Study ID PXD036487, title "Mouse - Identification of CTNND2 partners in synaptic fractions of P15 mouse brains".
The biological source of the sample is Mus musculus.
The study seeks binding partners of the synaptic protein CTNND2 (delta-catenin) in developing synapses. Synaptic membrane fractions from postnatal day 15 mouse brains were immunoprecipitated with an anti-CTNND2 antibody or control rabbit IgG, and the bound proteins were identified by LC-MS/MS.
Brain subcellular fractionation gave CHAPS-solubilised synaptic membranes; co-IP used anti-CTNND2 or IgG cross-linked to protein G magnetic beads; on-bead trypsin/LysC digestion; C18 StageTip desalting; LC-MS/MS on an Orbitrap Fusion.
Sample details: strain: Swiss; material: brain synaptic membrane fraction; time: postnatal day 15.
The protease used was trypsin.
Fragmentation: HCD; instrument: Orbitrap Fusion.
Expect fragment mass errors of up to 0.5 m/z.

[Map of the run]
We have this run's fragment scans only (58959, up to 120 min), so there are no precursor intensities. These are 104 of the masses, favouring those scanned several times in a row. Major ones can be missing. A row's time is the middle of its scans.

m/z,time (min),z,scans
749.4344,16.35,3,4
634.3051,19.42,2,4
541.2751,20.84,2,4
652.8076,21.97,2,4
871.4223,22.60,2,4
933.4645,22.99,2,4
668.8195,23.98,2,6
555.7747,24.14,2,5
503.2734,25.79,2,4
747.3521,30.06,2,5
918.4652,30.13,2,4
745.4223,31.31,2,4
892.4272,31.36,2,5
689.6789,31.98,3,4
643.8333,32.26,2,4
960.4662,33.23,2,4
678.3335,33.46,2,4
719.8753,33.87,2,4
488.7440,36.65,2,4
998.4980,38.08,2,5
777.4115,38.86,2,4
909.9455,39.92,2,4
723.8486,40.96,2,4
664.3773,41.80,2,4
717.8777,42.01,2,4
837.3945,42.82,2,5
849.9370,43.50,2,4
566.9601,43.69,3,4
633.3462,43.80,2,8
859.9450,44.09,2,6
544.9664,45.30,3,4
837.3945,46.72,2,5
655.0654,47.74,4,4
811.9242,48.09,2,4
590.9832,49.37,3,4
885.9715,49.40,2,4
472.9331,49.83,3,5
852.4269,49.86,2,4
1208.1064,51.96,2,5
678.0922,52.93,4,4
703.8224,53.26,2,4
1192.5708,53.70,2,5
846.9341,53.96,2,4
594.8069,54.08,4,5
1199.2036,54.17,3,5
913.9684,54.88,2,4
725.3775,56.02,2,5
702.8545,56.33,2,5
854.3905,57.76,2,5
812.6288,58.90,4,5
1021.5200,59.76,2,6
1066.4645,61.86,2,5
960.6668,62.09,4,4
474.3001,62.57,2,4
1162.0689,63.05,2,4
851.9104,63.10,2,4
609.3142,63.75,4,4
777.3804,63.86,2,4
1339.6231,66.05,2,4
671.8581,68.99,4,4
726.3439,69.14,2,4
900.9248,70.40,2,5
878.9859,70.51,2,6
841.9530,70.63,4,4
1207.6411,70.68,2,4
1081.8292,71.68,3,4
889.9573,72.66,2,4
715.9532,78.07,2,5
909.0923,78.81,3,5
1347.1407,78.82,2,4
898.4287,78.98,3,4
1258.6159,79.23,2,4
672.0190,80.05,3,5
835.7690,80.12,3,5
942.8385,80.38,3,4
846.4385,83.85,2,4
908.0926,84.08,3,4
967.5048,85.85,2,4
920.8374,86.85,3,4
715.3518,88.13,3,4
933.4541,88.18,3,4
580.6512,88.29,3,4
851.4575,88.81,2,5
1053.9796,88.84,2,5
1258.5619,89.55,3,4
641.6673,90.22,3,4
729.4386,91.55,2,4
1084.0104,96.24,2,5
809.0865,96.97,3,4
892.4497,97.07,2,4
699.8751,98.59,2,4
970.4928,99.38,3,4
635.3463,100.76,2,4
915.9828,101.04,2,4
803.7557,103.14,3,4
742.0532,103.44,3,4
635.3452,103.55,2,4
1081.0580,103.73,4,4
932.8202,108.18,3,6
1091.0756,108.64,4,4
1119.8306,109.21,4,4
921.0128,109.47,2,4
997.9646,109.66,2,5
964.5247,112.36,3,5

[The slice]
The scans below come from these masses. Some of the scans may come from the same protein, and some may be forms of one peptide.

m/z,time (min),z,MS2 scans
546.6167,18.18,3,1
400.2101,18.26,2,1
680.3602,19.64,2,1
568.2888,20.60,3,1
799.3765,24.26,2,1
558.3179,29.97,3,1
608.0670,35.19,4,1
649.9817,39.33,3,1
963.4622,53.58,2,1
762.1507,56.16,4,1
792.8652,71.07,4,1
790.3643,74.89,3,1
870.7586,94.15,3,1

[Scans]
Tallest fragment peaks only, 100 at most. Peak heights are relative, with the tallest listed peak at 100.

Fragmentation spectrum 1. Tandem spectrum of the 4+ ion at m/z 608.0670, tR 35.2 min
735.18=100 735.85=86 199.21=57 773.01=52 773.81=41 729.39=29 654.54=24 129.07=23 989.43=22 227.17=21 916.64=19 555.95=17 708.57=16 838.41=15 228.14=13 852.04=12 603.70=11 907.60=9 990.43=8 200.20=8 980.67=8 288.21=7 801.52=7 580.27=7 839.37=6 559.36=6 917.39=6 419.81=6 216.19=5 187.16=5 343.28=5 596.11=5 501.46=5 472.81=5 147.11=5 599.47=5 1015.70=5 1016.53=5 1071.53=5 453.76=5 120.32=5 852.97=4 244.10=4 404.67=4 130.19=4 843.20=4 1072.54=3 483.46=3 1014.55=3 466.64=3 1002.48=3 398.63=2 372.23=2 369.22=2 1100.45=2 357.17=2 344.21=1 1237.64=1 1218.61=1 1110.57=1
Sequence: LLGWKETGEGFTGSKPSSHSPVK
Confidence: 99%
Alternative assignments: none
Protein: NHS-like protein 2 (Nhsl2, B1AXH1)
Annotated peaks:
y1-H2O 129.07
y1 147.11
a2 199.21
b2 227.17
y3 343.28
y12³⁺ 404.67
y8²⁺ 419.81
y13³⁺ 453.76
y14³⁺ 472.81
y11²⁺ 555.95
b5-H2O 580.27
parent-H2O⁴⁺ 603.70
y6 654.54
y14²⁺ 708.57
y21³⁺ 735.18
y15²⁺ or y22³⁺ 773.01
y16²⁺ 801.52
y8 838.41
y8+i 839.37
y17²⁺ 852.04
y18-H2O²⁺ 907.60
y18²⁺ 916.64
y19²⁺ 980.67
b9 1014.55
b10 1071.53
b10+i 1072.54
y11 1110.57
b11 1218.61

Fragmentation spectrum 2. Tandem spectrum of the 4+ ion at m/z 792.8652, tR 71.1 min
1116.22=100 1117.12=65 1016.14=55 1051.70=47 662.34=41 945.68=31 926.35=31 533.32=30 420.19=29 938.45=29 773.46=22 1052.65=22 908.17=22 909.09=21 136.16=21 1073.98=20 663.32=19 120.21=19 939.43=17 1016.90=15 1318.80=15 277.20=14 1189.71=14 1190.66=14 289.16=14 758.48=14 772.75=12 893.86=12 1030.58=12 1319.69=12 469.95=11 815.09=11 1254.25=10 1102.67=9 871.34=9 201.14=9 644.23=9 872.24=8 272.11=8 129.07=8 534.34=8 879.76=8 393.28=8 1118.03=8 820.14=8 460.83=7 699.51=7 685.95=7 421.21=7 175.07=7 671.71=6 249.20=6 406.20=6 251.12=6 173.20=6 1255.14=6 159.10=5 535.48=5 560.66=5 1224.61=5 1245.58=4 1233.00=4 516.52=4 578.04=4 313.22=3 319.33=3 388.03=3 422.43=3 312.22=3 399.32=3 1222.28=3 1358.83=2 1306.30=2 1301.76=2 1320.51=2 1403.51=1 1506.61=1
Sequence: GDYGPPGREMDTARTPLSEAEFEEIMNR
Confidence: 99%
Alternative assignments: none
Protein: Cleavage and polyadenylation specificity factor subunit 6 (Cpsf6, Q6NVF9)
Annotated peaks:
imm(F) 120.21
imm(Y) 136.16
b2 173.20
y1 175.07
y2-NH3 272.11
y2 289.16
b4 393.28
y3 420.19
y3+i 421.21
y7²⁺ 469.95
y4 533.32
b7 644.23
y5 662.34
y5+i 663.32
y6-H2O 773.46
y23³⁺ 893.86
b17²⁺ 908.17
y24³⁺ 926.35
y7 938.45
y7+i 939.43
b19²⁺ 1016.14
b20²⁺ 1051.70
b21²⁺ 1116.22
b22²⁺ 1189.71
b23²⁺ or y21-H2O²⁺ 1254.25
b24²⁺ 1318.80

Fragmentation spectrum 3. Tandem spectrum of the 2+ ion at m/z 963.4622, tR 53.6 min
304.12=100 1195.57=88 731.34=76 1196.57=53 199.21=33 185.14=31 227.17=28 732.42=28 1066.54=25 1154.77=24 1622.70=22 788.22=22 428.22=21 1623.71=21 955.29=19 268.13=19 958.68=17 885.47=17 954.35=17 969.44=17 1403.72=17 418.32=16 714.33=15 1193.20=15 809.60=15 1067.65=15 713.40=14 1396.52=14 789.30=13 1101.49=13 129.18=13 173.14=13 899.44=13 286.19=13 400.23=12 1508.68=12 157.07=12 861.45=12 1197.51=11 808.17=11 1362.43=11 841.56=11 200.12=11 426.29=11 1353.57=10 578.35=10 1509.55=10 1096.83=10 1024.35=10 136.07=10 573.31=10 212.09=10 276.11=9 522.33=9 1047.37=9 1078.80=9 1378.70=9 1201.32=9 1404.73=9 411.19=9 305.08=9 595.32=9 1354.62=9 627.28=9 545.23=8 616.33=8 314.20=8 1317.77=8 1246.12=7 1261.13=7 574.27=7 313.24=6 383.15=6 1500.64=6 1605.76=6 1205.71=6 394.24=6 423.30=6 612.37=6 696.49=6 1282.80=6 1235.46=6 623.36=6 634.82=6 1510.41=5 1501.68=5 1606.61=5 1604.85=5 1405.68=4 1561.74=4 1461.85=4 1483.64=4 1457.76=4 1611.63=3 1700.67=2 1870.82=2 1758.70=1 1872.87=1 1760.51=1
Sequence: IIAQFSKDYEPTDNPST
Confidence: 99%
Alternative assignments: none
Protein: NHS-like protein 2 (Nhsl2, B1AXH1)
Annotated peaks:
imm(Y) 136.07
a2 199.21
b2 227.17
y3-H2O 286.19
y3 304.12
y4-H2O 400.23
y4 418.32
b4 426.29
a5 545.23
b5 573.31
y6-H2O 616.33
y7-NH3 714.33
y7 731.34
y7+i 732.42
b8-H2O 885.47
parent-H2O²⁺ 954.35
b9 1066.54
b9+i 1067.65
b10 1195.57
b10+i 1196.57
y12 1353.57
y12+i 1354.62
y13-NH3 1483.64
y13 1500.64
y13+i 1501.68
b13 1508.68
b13+i 1509.55
b14-H2O 1604.85
b14-NH3 1605.76
b14-NH3+i 1606.61
y14-NH3 1611.63
b14 1622.70
b14+i 1623.71

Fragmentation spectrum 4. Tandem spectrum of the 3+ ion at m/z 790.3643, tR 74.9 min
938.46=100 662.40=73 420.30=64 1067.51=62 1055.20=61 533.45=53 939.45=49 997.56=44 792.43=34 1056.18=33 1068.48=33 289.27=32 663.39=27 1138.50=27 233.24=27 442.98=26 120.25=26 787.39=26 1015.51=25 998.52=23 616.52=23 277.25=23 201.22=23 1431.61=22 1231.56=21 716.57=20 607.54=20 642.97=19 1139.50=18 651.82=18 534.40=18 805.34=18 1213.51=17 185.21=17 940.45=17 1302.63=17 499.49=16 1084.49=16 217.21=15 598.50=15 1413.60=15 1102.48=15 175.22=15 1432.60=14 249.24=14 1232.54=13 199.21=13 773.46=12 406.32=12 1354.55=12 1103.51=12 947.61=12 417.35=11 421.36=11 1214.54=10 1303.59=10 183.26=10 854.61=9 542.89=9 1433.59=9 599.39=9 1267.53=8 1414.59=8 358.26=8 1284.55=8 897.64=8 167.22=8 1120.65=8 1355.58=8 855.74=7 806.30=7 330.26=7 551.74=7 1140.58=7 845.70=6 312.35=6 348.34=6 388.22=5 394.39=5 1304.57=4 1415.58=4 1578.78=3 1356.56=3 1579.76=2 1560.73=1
Compared with scan 2, this peptide measures about 799.36 Da lighter. The peaks in common include that scan's y1, y2, y3, y4, y5 and y7. Shifted by that mass, divided by the ion's charge: scan 2's b19²⁺ to 616.52 (b11²⁺ here), b20²⁺ to 651.82 (b12²⁺ here), b21²⁺ to 716.57 (b13²⁺ here).
Sequence: EMDTARTPLSEAEFEEIMNR
Confidence: 99%
Alternative assignments: none
Protein: Cleavage and polyadenylation specificity factor subunit 6 (Cpsf6, Q6NVF9)
Annotated peaks:
imm(F) 120.25
y1 175.22
y2 289.27
b3-H2O 358.26
y3 420.30
y3+i 421.36
y4 533.45
y4+i 534.40
b10-H2O²⁺ 542.89
b10²⁺ 551.74
b11-H2O²⁺ 607.54
b11²⁺ 616.52
b12-H2O²⁺ 642.97
b12²⁺ 651.82
y5 662.40
y5+i 663.39
b13²⁺ 716.57
y6-H2O 773.46
b7-H2O 787.39
b7 805.34
b7+i 806.30
b15²⁺ 854.61
y7 938.46
y7+i 939.45
y17²⁺ 997.56
b9 1015.51
y18²⁺ 1055.20
y8 1067.51
y8+i 1068.48
b10-H2O 1084.49
b10 1102.48
b10+i 1103.51
y9 1138.50
y9+i 1139.50
b11 1231.56
b11+i 1232.54
y10 1267.53
b12-H2O 1284.55
b12 1302.63
b12+i 1303.59
y11 1354.55
y11+i 1355.58
b13 1431.61
b13+i 1432.60
b14-H2O 1560.73
b14 1578.78
b14+i 1579.76

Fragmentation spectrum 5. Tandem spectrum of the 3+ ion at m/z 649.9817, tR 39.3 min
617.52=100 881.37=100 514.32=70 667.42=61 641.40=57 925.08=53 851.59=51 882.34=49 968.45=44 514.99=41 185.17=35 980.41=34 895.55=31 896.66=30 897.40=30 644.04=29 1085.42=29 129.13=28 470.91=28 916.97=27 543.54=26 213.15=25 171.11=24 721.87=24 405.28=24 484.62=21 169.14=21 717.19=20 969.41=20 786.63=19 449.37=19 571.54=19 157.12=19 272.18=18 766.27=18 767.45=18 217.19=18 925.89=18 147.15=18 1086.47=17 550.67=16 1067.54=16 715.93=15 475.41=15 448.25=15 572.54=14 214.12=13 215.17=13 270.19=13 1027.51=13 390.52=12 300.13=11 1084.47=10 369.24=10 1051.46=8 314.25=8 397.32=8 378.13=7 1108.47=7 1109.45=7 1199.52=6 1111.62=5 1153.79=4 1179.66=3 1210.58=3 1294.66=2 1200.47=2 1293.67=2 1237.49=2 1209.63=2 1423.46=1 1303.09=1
Sequence: VGGPSKEGGAGAVDEDDFIK
Confidence: 99%
Alternative assignments: none
Protein: CLIP-associating protein 2 (Clasp2, Q8BRT1)
Annotated peaks:
a2 or y1-H2O 129.13
y1 147.15
b2 157.12
b11²⁺ 449.37
b12²⁺ 484.62
parent-H2O³⁺ 644.04
y6 766.27
y7 881.37
y7+i 882.34
b11 897.40
y19²⁺ 925.08
b12 968.45
b12+i 969.41
y8 980.41
y9 1051.46
b13 1067.54
y10 1108.47
y11 1179.66
b15-NH3 1294.66

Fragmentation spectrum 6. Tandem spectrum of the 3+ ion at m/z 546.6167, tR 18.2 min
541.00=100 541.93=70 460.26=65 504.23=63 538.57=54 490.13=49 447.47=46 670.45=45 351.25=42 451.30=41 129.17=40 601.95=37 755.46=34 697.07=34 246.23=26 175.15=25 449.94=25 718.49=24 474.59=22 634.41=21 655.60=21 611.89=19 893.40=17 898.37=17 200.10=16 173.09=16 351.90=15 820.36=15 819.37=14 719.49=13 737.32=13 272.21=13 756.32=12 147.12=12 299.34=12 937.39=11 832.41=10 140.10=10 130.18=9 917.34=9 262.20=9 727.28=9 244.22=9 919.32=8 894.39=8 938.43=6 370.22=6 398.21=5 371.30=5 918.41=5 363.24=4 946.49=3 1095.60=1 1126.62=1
Sequence: KGIHDADAEARVEAR
Confidence: 99%
Alternative assignments: none
Protein: CLIP-associating protein 2 (Clasp2, Q8BRT1)
Annotated peaks:
y1 175.15
y2 246.23
b3 299.34
y6²⁺ 351.25
y10³⁺ 363.24
y12³⁺ 447.47
y8²⁺ 451.30
b9-H2O²⁺ 460.26
y14³⁺ 504.23
parent-H2O³⁺ 541.00
y11²⁺ 601.95
y12²⁺ 670.45
b13²⁺ 697.07
y13²⁺ 727.28
b7 737.32
y14²⁺ 755.46
b9 937.39
b9+i 938.43

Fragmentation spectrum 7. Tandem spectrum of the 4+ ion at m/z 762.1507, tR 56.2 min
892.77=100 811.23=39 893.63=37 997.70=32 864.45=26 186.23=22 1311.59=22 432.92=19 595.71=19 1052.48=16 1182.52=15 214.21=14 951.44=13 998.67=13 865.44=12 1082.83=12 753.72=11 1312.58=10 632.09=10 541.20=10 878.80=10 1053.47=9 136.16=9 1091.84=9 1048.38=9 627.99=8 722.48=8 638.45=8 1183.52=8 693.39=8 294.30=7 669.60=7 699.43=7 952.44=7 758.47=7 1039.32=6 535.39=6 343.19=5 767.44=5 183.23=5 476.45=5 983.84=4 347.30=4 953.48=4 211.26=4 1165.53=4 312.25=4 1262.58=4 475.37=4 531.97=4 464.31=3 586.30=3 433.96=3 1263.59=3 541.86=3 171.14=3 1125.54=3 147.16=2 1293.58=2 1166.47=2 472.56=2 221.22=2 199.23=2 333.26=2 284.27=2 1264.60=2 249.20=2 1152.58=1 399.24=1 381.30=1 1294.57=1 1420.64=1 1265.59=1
Sequence: RPPSLVHRPPSLPGEYPLTSPTMAMASR
Confidence: 99%
Alternative assignments: none
Protein: NHS-like protein 2 (Nhsl2, B1AXH1)
Annotated peaks:
imm(Y) 136.16
y8²⁺ 432.92
y4 464.31
b8²⁺ 472.56
y9²⁺ 476.45
y5 535.39
b15³⁺ 541.20
b16³⁺ 595.71
b17³⁺ 627.99
y12²⁺ 632.09
b12²⁺ 669.60
y21³⁺ 753.72
y7 767.44
b15²⁺ 811.23
y8 864.45
y8+i 865.44
b16²⁺ 892.77
y9 951.44
y9+i 952.44
b18²⁺ 997.70
b19²⁺ 1048.38
y10 1052.48
y10+i 1053.47
b20-H2O²⁺ 1082.83
b20²⁺ 1091.84
y11 1165.53
y11+i 1166.47
y12 1262.58
y12+i 1263.59

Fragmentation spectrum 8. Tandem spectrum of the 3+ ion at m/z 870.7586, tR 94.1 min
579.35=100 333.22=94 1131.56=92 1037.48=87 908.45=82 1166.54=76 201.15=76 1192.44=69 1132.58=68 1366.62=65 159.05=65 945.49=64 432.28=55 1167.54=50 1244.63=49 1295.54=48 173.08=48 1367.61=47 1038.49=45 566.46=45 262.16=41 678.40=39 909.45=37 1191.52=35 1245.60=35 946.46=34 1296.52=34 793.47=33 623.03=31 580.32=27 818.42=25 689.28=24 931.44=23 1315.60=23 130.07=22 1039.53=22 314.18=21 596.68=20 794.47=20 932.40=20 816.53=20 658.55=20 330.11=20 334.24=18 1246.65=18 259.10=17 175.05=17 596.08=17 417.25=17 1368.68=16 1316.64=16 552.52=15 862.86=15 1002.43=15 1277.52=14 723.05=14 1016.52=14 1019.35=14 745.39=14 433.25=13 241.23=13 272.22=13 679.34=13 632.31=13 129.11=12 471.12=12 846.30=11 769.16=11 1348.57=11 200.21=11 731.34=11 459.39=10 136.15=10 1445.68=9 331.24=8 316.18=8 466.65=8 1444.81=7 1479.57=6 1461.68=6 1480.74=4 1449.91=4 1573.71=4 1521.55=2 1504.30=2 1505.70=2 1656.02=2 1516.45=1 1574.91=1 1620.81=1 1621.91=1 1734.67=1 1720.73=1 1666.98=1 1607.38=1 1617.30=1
Sequence: SLISDKTAEWIAEEEDDVFVASR
Confidence: 99%
Alternative assignments: none
Protein: NHS-like protein 2 (Nhsl2, B1AXH1)
Annotated peaks:
imm(W) 159.05
a2 173.08
y1 175.05
b2 201.15
y2 262.16
b3 314.18
y3-NH3 316.18
y3 333.22
y4 432.28
y4+i 433.25
b10²⁺ 566.46
y5 579.35
y5+i 580.32
b11²⁺ 623.03
b12²⁺ 658.55
y6 678.40
y6+i 679.34
b13²⁺ 723.05
y13-H2O²⁺ or y19-H2O³⁺ 731.34
b7 745.39
y7 793.47
y7+i 794.47
b8 816.53
y8 908.45
b9 945.49
b9+i 946.46
b18²⁺ 1016.52
y9 1037.48
y9+i 1038.49
b10 1131.56
b10+i 1132.58
y10 1166.54
y10+i 1167.54
b11 1244.63
b11+i 1245.60
y11 1295.54
y11+i 1296.52
b12 1315.60
b12+i 1316.64
y12-H2O 1348.57
y12 1366.62
y12+i 1367.61
b13 1444.81
y13-H2O 1461.68
y13 1479.57
y13+i 1480.74
b14 1573.71

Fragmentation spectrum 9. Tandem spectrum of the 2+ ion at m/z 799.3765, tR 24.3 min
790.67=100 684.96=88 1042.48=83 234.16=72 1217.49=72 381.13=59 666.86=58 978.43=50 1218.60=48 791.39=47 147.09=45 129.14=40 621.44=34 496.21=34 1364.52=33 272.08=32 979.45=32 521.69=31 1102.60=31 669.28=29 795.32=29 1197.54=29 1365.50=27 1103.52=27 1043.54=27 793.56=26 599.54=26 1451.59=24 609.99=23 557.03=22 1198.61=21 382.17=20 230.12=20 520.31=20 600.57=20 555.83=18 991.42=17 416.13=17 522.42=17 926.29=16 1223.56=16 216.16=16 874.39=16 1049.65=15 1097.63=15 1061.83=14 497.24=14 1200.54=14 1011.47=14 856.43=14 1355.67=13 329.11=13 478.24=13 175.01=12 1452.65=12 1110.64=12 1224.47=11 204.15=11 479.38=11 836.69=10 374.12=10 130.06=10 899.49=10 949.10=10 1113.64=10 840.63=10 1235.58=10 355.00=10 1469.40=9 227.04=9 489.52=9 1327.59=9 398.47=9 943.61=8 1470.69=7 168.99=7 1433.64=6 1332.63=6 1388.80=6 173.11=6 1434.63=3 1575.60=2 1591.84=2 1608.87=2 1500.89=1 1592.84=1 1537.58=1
Sequence: NDVSRENSTVDFSK
Confidence: 99%
Alternative assignments: none
Protein: Sodium-driven chloride bicarbonate exchanger (Slc4a10, Q5DTL9)
Annotated peaks:
y1-H2O 129.14
y1 147.09
y2-H2O 216.16
b2 230.12
y2 234.16
b3 329.11
y3 381.13
y3+i 382.17
b4 416.13
y4-H2O 478.24
y4 496.21
y4+i 497.24
y12²⁺ 684.96
parent-H2O²⁺ 790.67
a8 874.39
b10 1102.60
b10+i 1103.52
b11-NH3 1200.54
b11 1217.49
b11+i 1218.60
b12 1364.52
b12+i 1365.50
b13-H2O 1433.64
b13 1451.59
b13+i 1452.65

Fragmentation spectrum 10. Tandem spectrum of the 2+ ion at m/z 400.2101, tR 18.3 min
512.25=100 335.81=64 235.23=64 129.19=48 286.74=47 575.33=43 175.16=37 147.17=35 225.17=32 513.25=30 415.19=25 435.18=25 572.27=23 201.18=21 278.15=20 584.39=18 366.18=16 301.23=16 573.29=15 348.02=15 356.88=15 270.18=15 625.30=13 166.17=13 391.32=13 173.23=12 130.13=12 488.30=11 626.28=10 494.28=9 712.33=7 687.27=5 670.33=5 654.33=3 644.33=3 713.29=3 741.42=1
Sequence: SSIPHMK
Confidence: 99%
Alternative assignments: none
Protein: NHS-like protein 2 (Nhsl2, B1AXH1)
Annotated peaks:
y1-H2O 129.19
y1 147.17
b2 175.16
b3-H2O 270.18
y2 278.15
y6²⁺ 356.88
parent-H2O²⁺ 391.32
y3 415.19
a5 or y4-H2O 494.28
y4 512.25
y4+i 513.25
y5 625.30
y6 712.33
y6+i 713.29

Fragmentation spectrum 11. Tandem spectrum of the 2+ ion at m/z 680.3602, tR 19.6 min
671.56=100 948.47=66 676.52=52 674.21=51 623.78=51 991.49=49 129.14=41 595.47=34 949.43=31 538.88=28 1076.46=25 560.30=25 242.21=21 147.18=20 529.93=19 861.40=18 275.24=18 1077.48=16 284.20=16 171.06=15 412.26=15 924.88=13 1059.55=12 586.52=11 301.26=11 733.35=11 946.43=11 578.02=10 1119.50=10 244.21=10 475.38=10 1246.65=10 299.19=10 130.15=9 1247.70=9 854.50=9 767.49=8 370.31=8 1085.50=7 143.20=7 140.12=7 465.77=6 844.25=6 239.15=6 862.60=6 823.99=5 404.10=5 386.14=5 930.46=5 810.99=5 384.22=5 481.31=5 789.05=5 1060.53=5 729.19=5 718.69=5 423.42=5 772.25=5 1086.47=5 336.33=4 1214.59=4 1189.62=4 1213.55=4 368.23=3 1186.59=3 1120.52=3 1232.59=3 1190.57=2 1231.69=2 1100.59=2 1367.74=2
Sequence: IGLQSQEEAEKK
Confidence: 99%
Alternative assignments: none
Protein: NHS-like protein 2 (Nhsl2, B1AXH1)
Annotated peaks:
y1-H2O 129.14
a2 143.20
y1 147.18
b2 171.06
y2 275.24
b3 284.20
a4 384.22
b4 412.26
y8-H2O²⁺ 465.77
y4 475.38
b5-H2O 481.31
y9-H2O²⁺ 529.93
y9²⁺ 538.88
y10-H2O²⁺ 586.52
y10²⁺ 595.47
y11²⁺ 623.78
parent-H2O²⁺ 671.56
y6 733.35
y7 861.40
y7+i 862.60
y8-H2O 930.46
y8 948.47
y8+i 949.43
y9-NH3 1059.55
y9-NH3+i 1060.53
y9 1076.46
y9+i 1077.48
b10 1085.50
b10+i 1086.47
y10 1189.62
y10+i 1190.57
b11 1213.55
y11 1246.65
y11+i 1247.70

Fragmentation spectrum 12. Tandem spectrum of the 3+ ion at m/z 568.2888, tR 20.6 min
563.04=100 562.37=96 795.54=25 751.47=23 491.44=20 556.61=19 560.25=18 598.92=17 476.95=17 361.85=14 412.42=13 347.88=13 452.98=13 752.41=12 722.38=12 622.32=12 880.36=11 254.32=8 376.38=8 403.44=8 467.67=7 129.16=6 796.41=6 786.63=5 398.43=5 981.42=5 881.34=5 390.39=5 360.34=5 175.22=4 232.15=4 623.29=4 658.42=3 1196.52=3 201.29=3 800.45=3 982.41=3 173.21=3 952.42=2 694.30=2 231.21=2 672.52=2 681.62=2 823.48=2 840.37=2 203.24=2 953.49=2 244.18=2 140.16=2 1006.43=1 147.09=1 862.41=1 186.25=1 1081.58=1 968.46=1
Sequence: LSVREHTEEDFKGR
Confidence: 99%
Alternative assignments: none
Protein: Large ribosomal subunit protein mL48 (Mrpl48, Q8JZS9)
Annotated peaks:
a2 173.21
y1 175.22
b2 201.29
y2 232.15
y4²⁺ 254.32
y3 360.34
b6²⁺ 361.85
y6²⁺ 376.38
b7-H2O²⁺ 403.44
b7²⁺ 412.42
b8²⁺ 476.95
y8²⁺ or b12³⁺ 491.44
y9²⁺ 560.25
parent-H2O³⁺ 562.37
b10²⁺ 598.92
y5 622.32
y5+i 623.29
b11²⁺ 672.52
b6 722.38
y6 751.47
y6+i 752.41
y13²⁺ 795.54
b7 823.48
y7 880.36
y7+i 881.34
b8 952.42
b8+i 953.49
y8 981.42
y8+i 982.41
b9 1081.58
b10 1196.52

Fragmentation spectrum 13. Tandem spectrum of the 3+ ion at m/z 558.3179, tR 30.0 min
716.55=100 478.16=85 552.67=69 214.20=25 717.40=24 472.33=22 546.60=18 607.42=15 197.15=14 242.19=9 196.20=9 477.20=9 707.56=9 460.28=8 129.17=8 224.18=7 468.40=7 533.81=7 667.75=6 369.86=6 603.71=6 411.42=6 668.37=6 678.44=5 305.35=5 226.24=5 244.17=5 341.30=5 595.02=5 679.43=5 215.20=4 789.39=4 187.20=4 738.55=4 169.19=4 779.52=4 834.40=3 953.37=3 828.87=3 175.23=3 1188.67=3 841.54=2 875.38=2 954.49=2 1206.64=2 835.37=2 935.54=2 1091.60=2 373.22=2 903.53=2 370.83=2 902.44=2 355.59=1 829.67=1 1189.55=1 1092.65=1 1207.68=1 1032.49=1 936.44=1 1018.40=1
Sequence: QLPQDSYTVLRKPK
Confidence: 99%
Alternative assignments: none
Protein: NHS-like protein 2 (Nhsl2, B1AXH1)
Annotated peaks:
y1-H2O 129.17
a2 214.20
b2-H2O 224.18
y2-H2O 226.24
b2 242.19
y2 244.17
y12-H2O³⁺ or y12-NH3³⁺ 472.33
y12³⁺ 478.16
y9²⁺ 546.60
parent-H2O³⁺ 552.67
y10-H2O²⁺ 595.02
y10²⁺ 603.71
y11²⁺ 667.75
y12-H2O²⁺ 707.56
y12²⁺ 716.55
y7 841.54
b9 1032.49
y9 1091.60
y9+i 1092.65
y10-H2O 1188.67
y10-H2O+i 1189.55
y10 1206.64
y10+i 1207.68

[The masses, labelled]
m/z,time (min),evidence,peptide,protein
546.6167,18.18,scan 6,KGIHDADAEARVEAR,Clasp2
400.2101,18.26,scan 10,SSIPHMK,Nhsl2
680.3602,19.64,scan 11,IGLQSQEEAEKK,Nhsl2
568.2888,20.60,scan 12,LSVREHTEEDFKGR,Mrpl48
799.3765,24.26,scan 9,NDVSRENSTVDFSK,Slc4a10
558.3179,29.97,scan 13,QLPQDSYTVLRKPK,Nhsl2
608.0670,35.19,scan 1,LLGWKETGEGFTGSKPSSHSPVK,Nhsl2
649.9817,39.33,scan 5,VGGPSKEGGAGAVDEDDFIK,Clasp2
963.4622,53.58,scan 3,IIAQFSKDYEPTDNPST,Nhsl2
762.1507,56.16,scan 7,RPPSLVHRPPSLPGEYPLTSPTMAMASR,Nhsl2
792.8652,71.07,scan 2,GDYGPPGREMDTARTPLSEAEFEEIMNR,Cpsf6
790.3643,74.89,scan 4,EMDTARTPLSEAEFEEIMNR,Cpsf6
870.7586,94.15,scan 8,SLISDKTAEWIAEEEDDVFVASR,Nhsl2

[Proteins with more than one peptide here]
- Scans 1, 3, 7, 8, 10, 11 and 13: 7 peptides of NHS-like protein 2 (Nhsl2, B1AXH1). These scans cover residues 879-927, 979-990, 1080-1102, 1118-1140 and 1203-1219 of its 1219 residues.
- Scans 2 and 4: 2 peptides of Cleavage and polyadenylation specificity factor subunit 6 (Cpsf6, Q6NVF9). These scans cover residues 393-420 of its 551 residues.
- Scans 5 and 6: 2 peptides of CLIP-associating protein 2 (Clasp2, Q8BRT1). These scans cover residues 59-78 and 267-281 of its 1286 residues.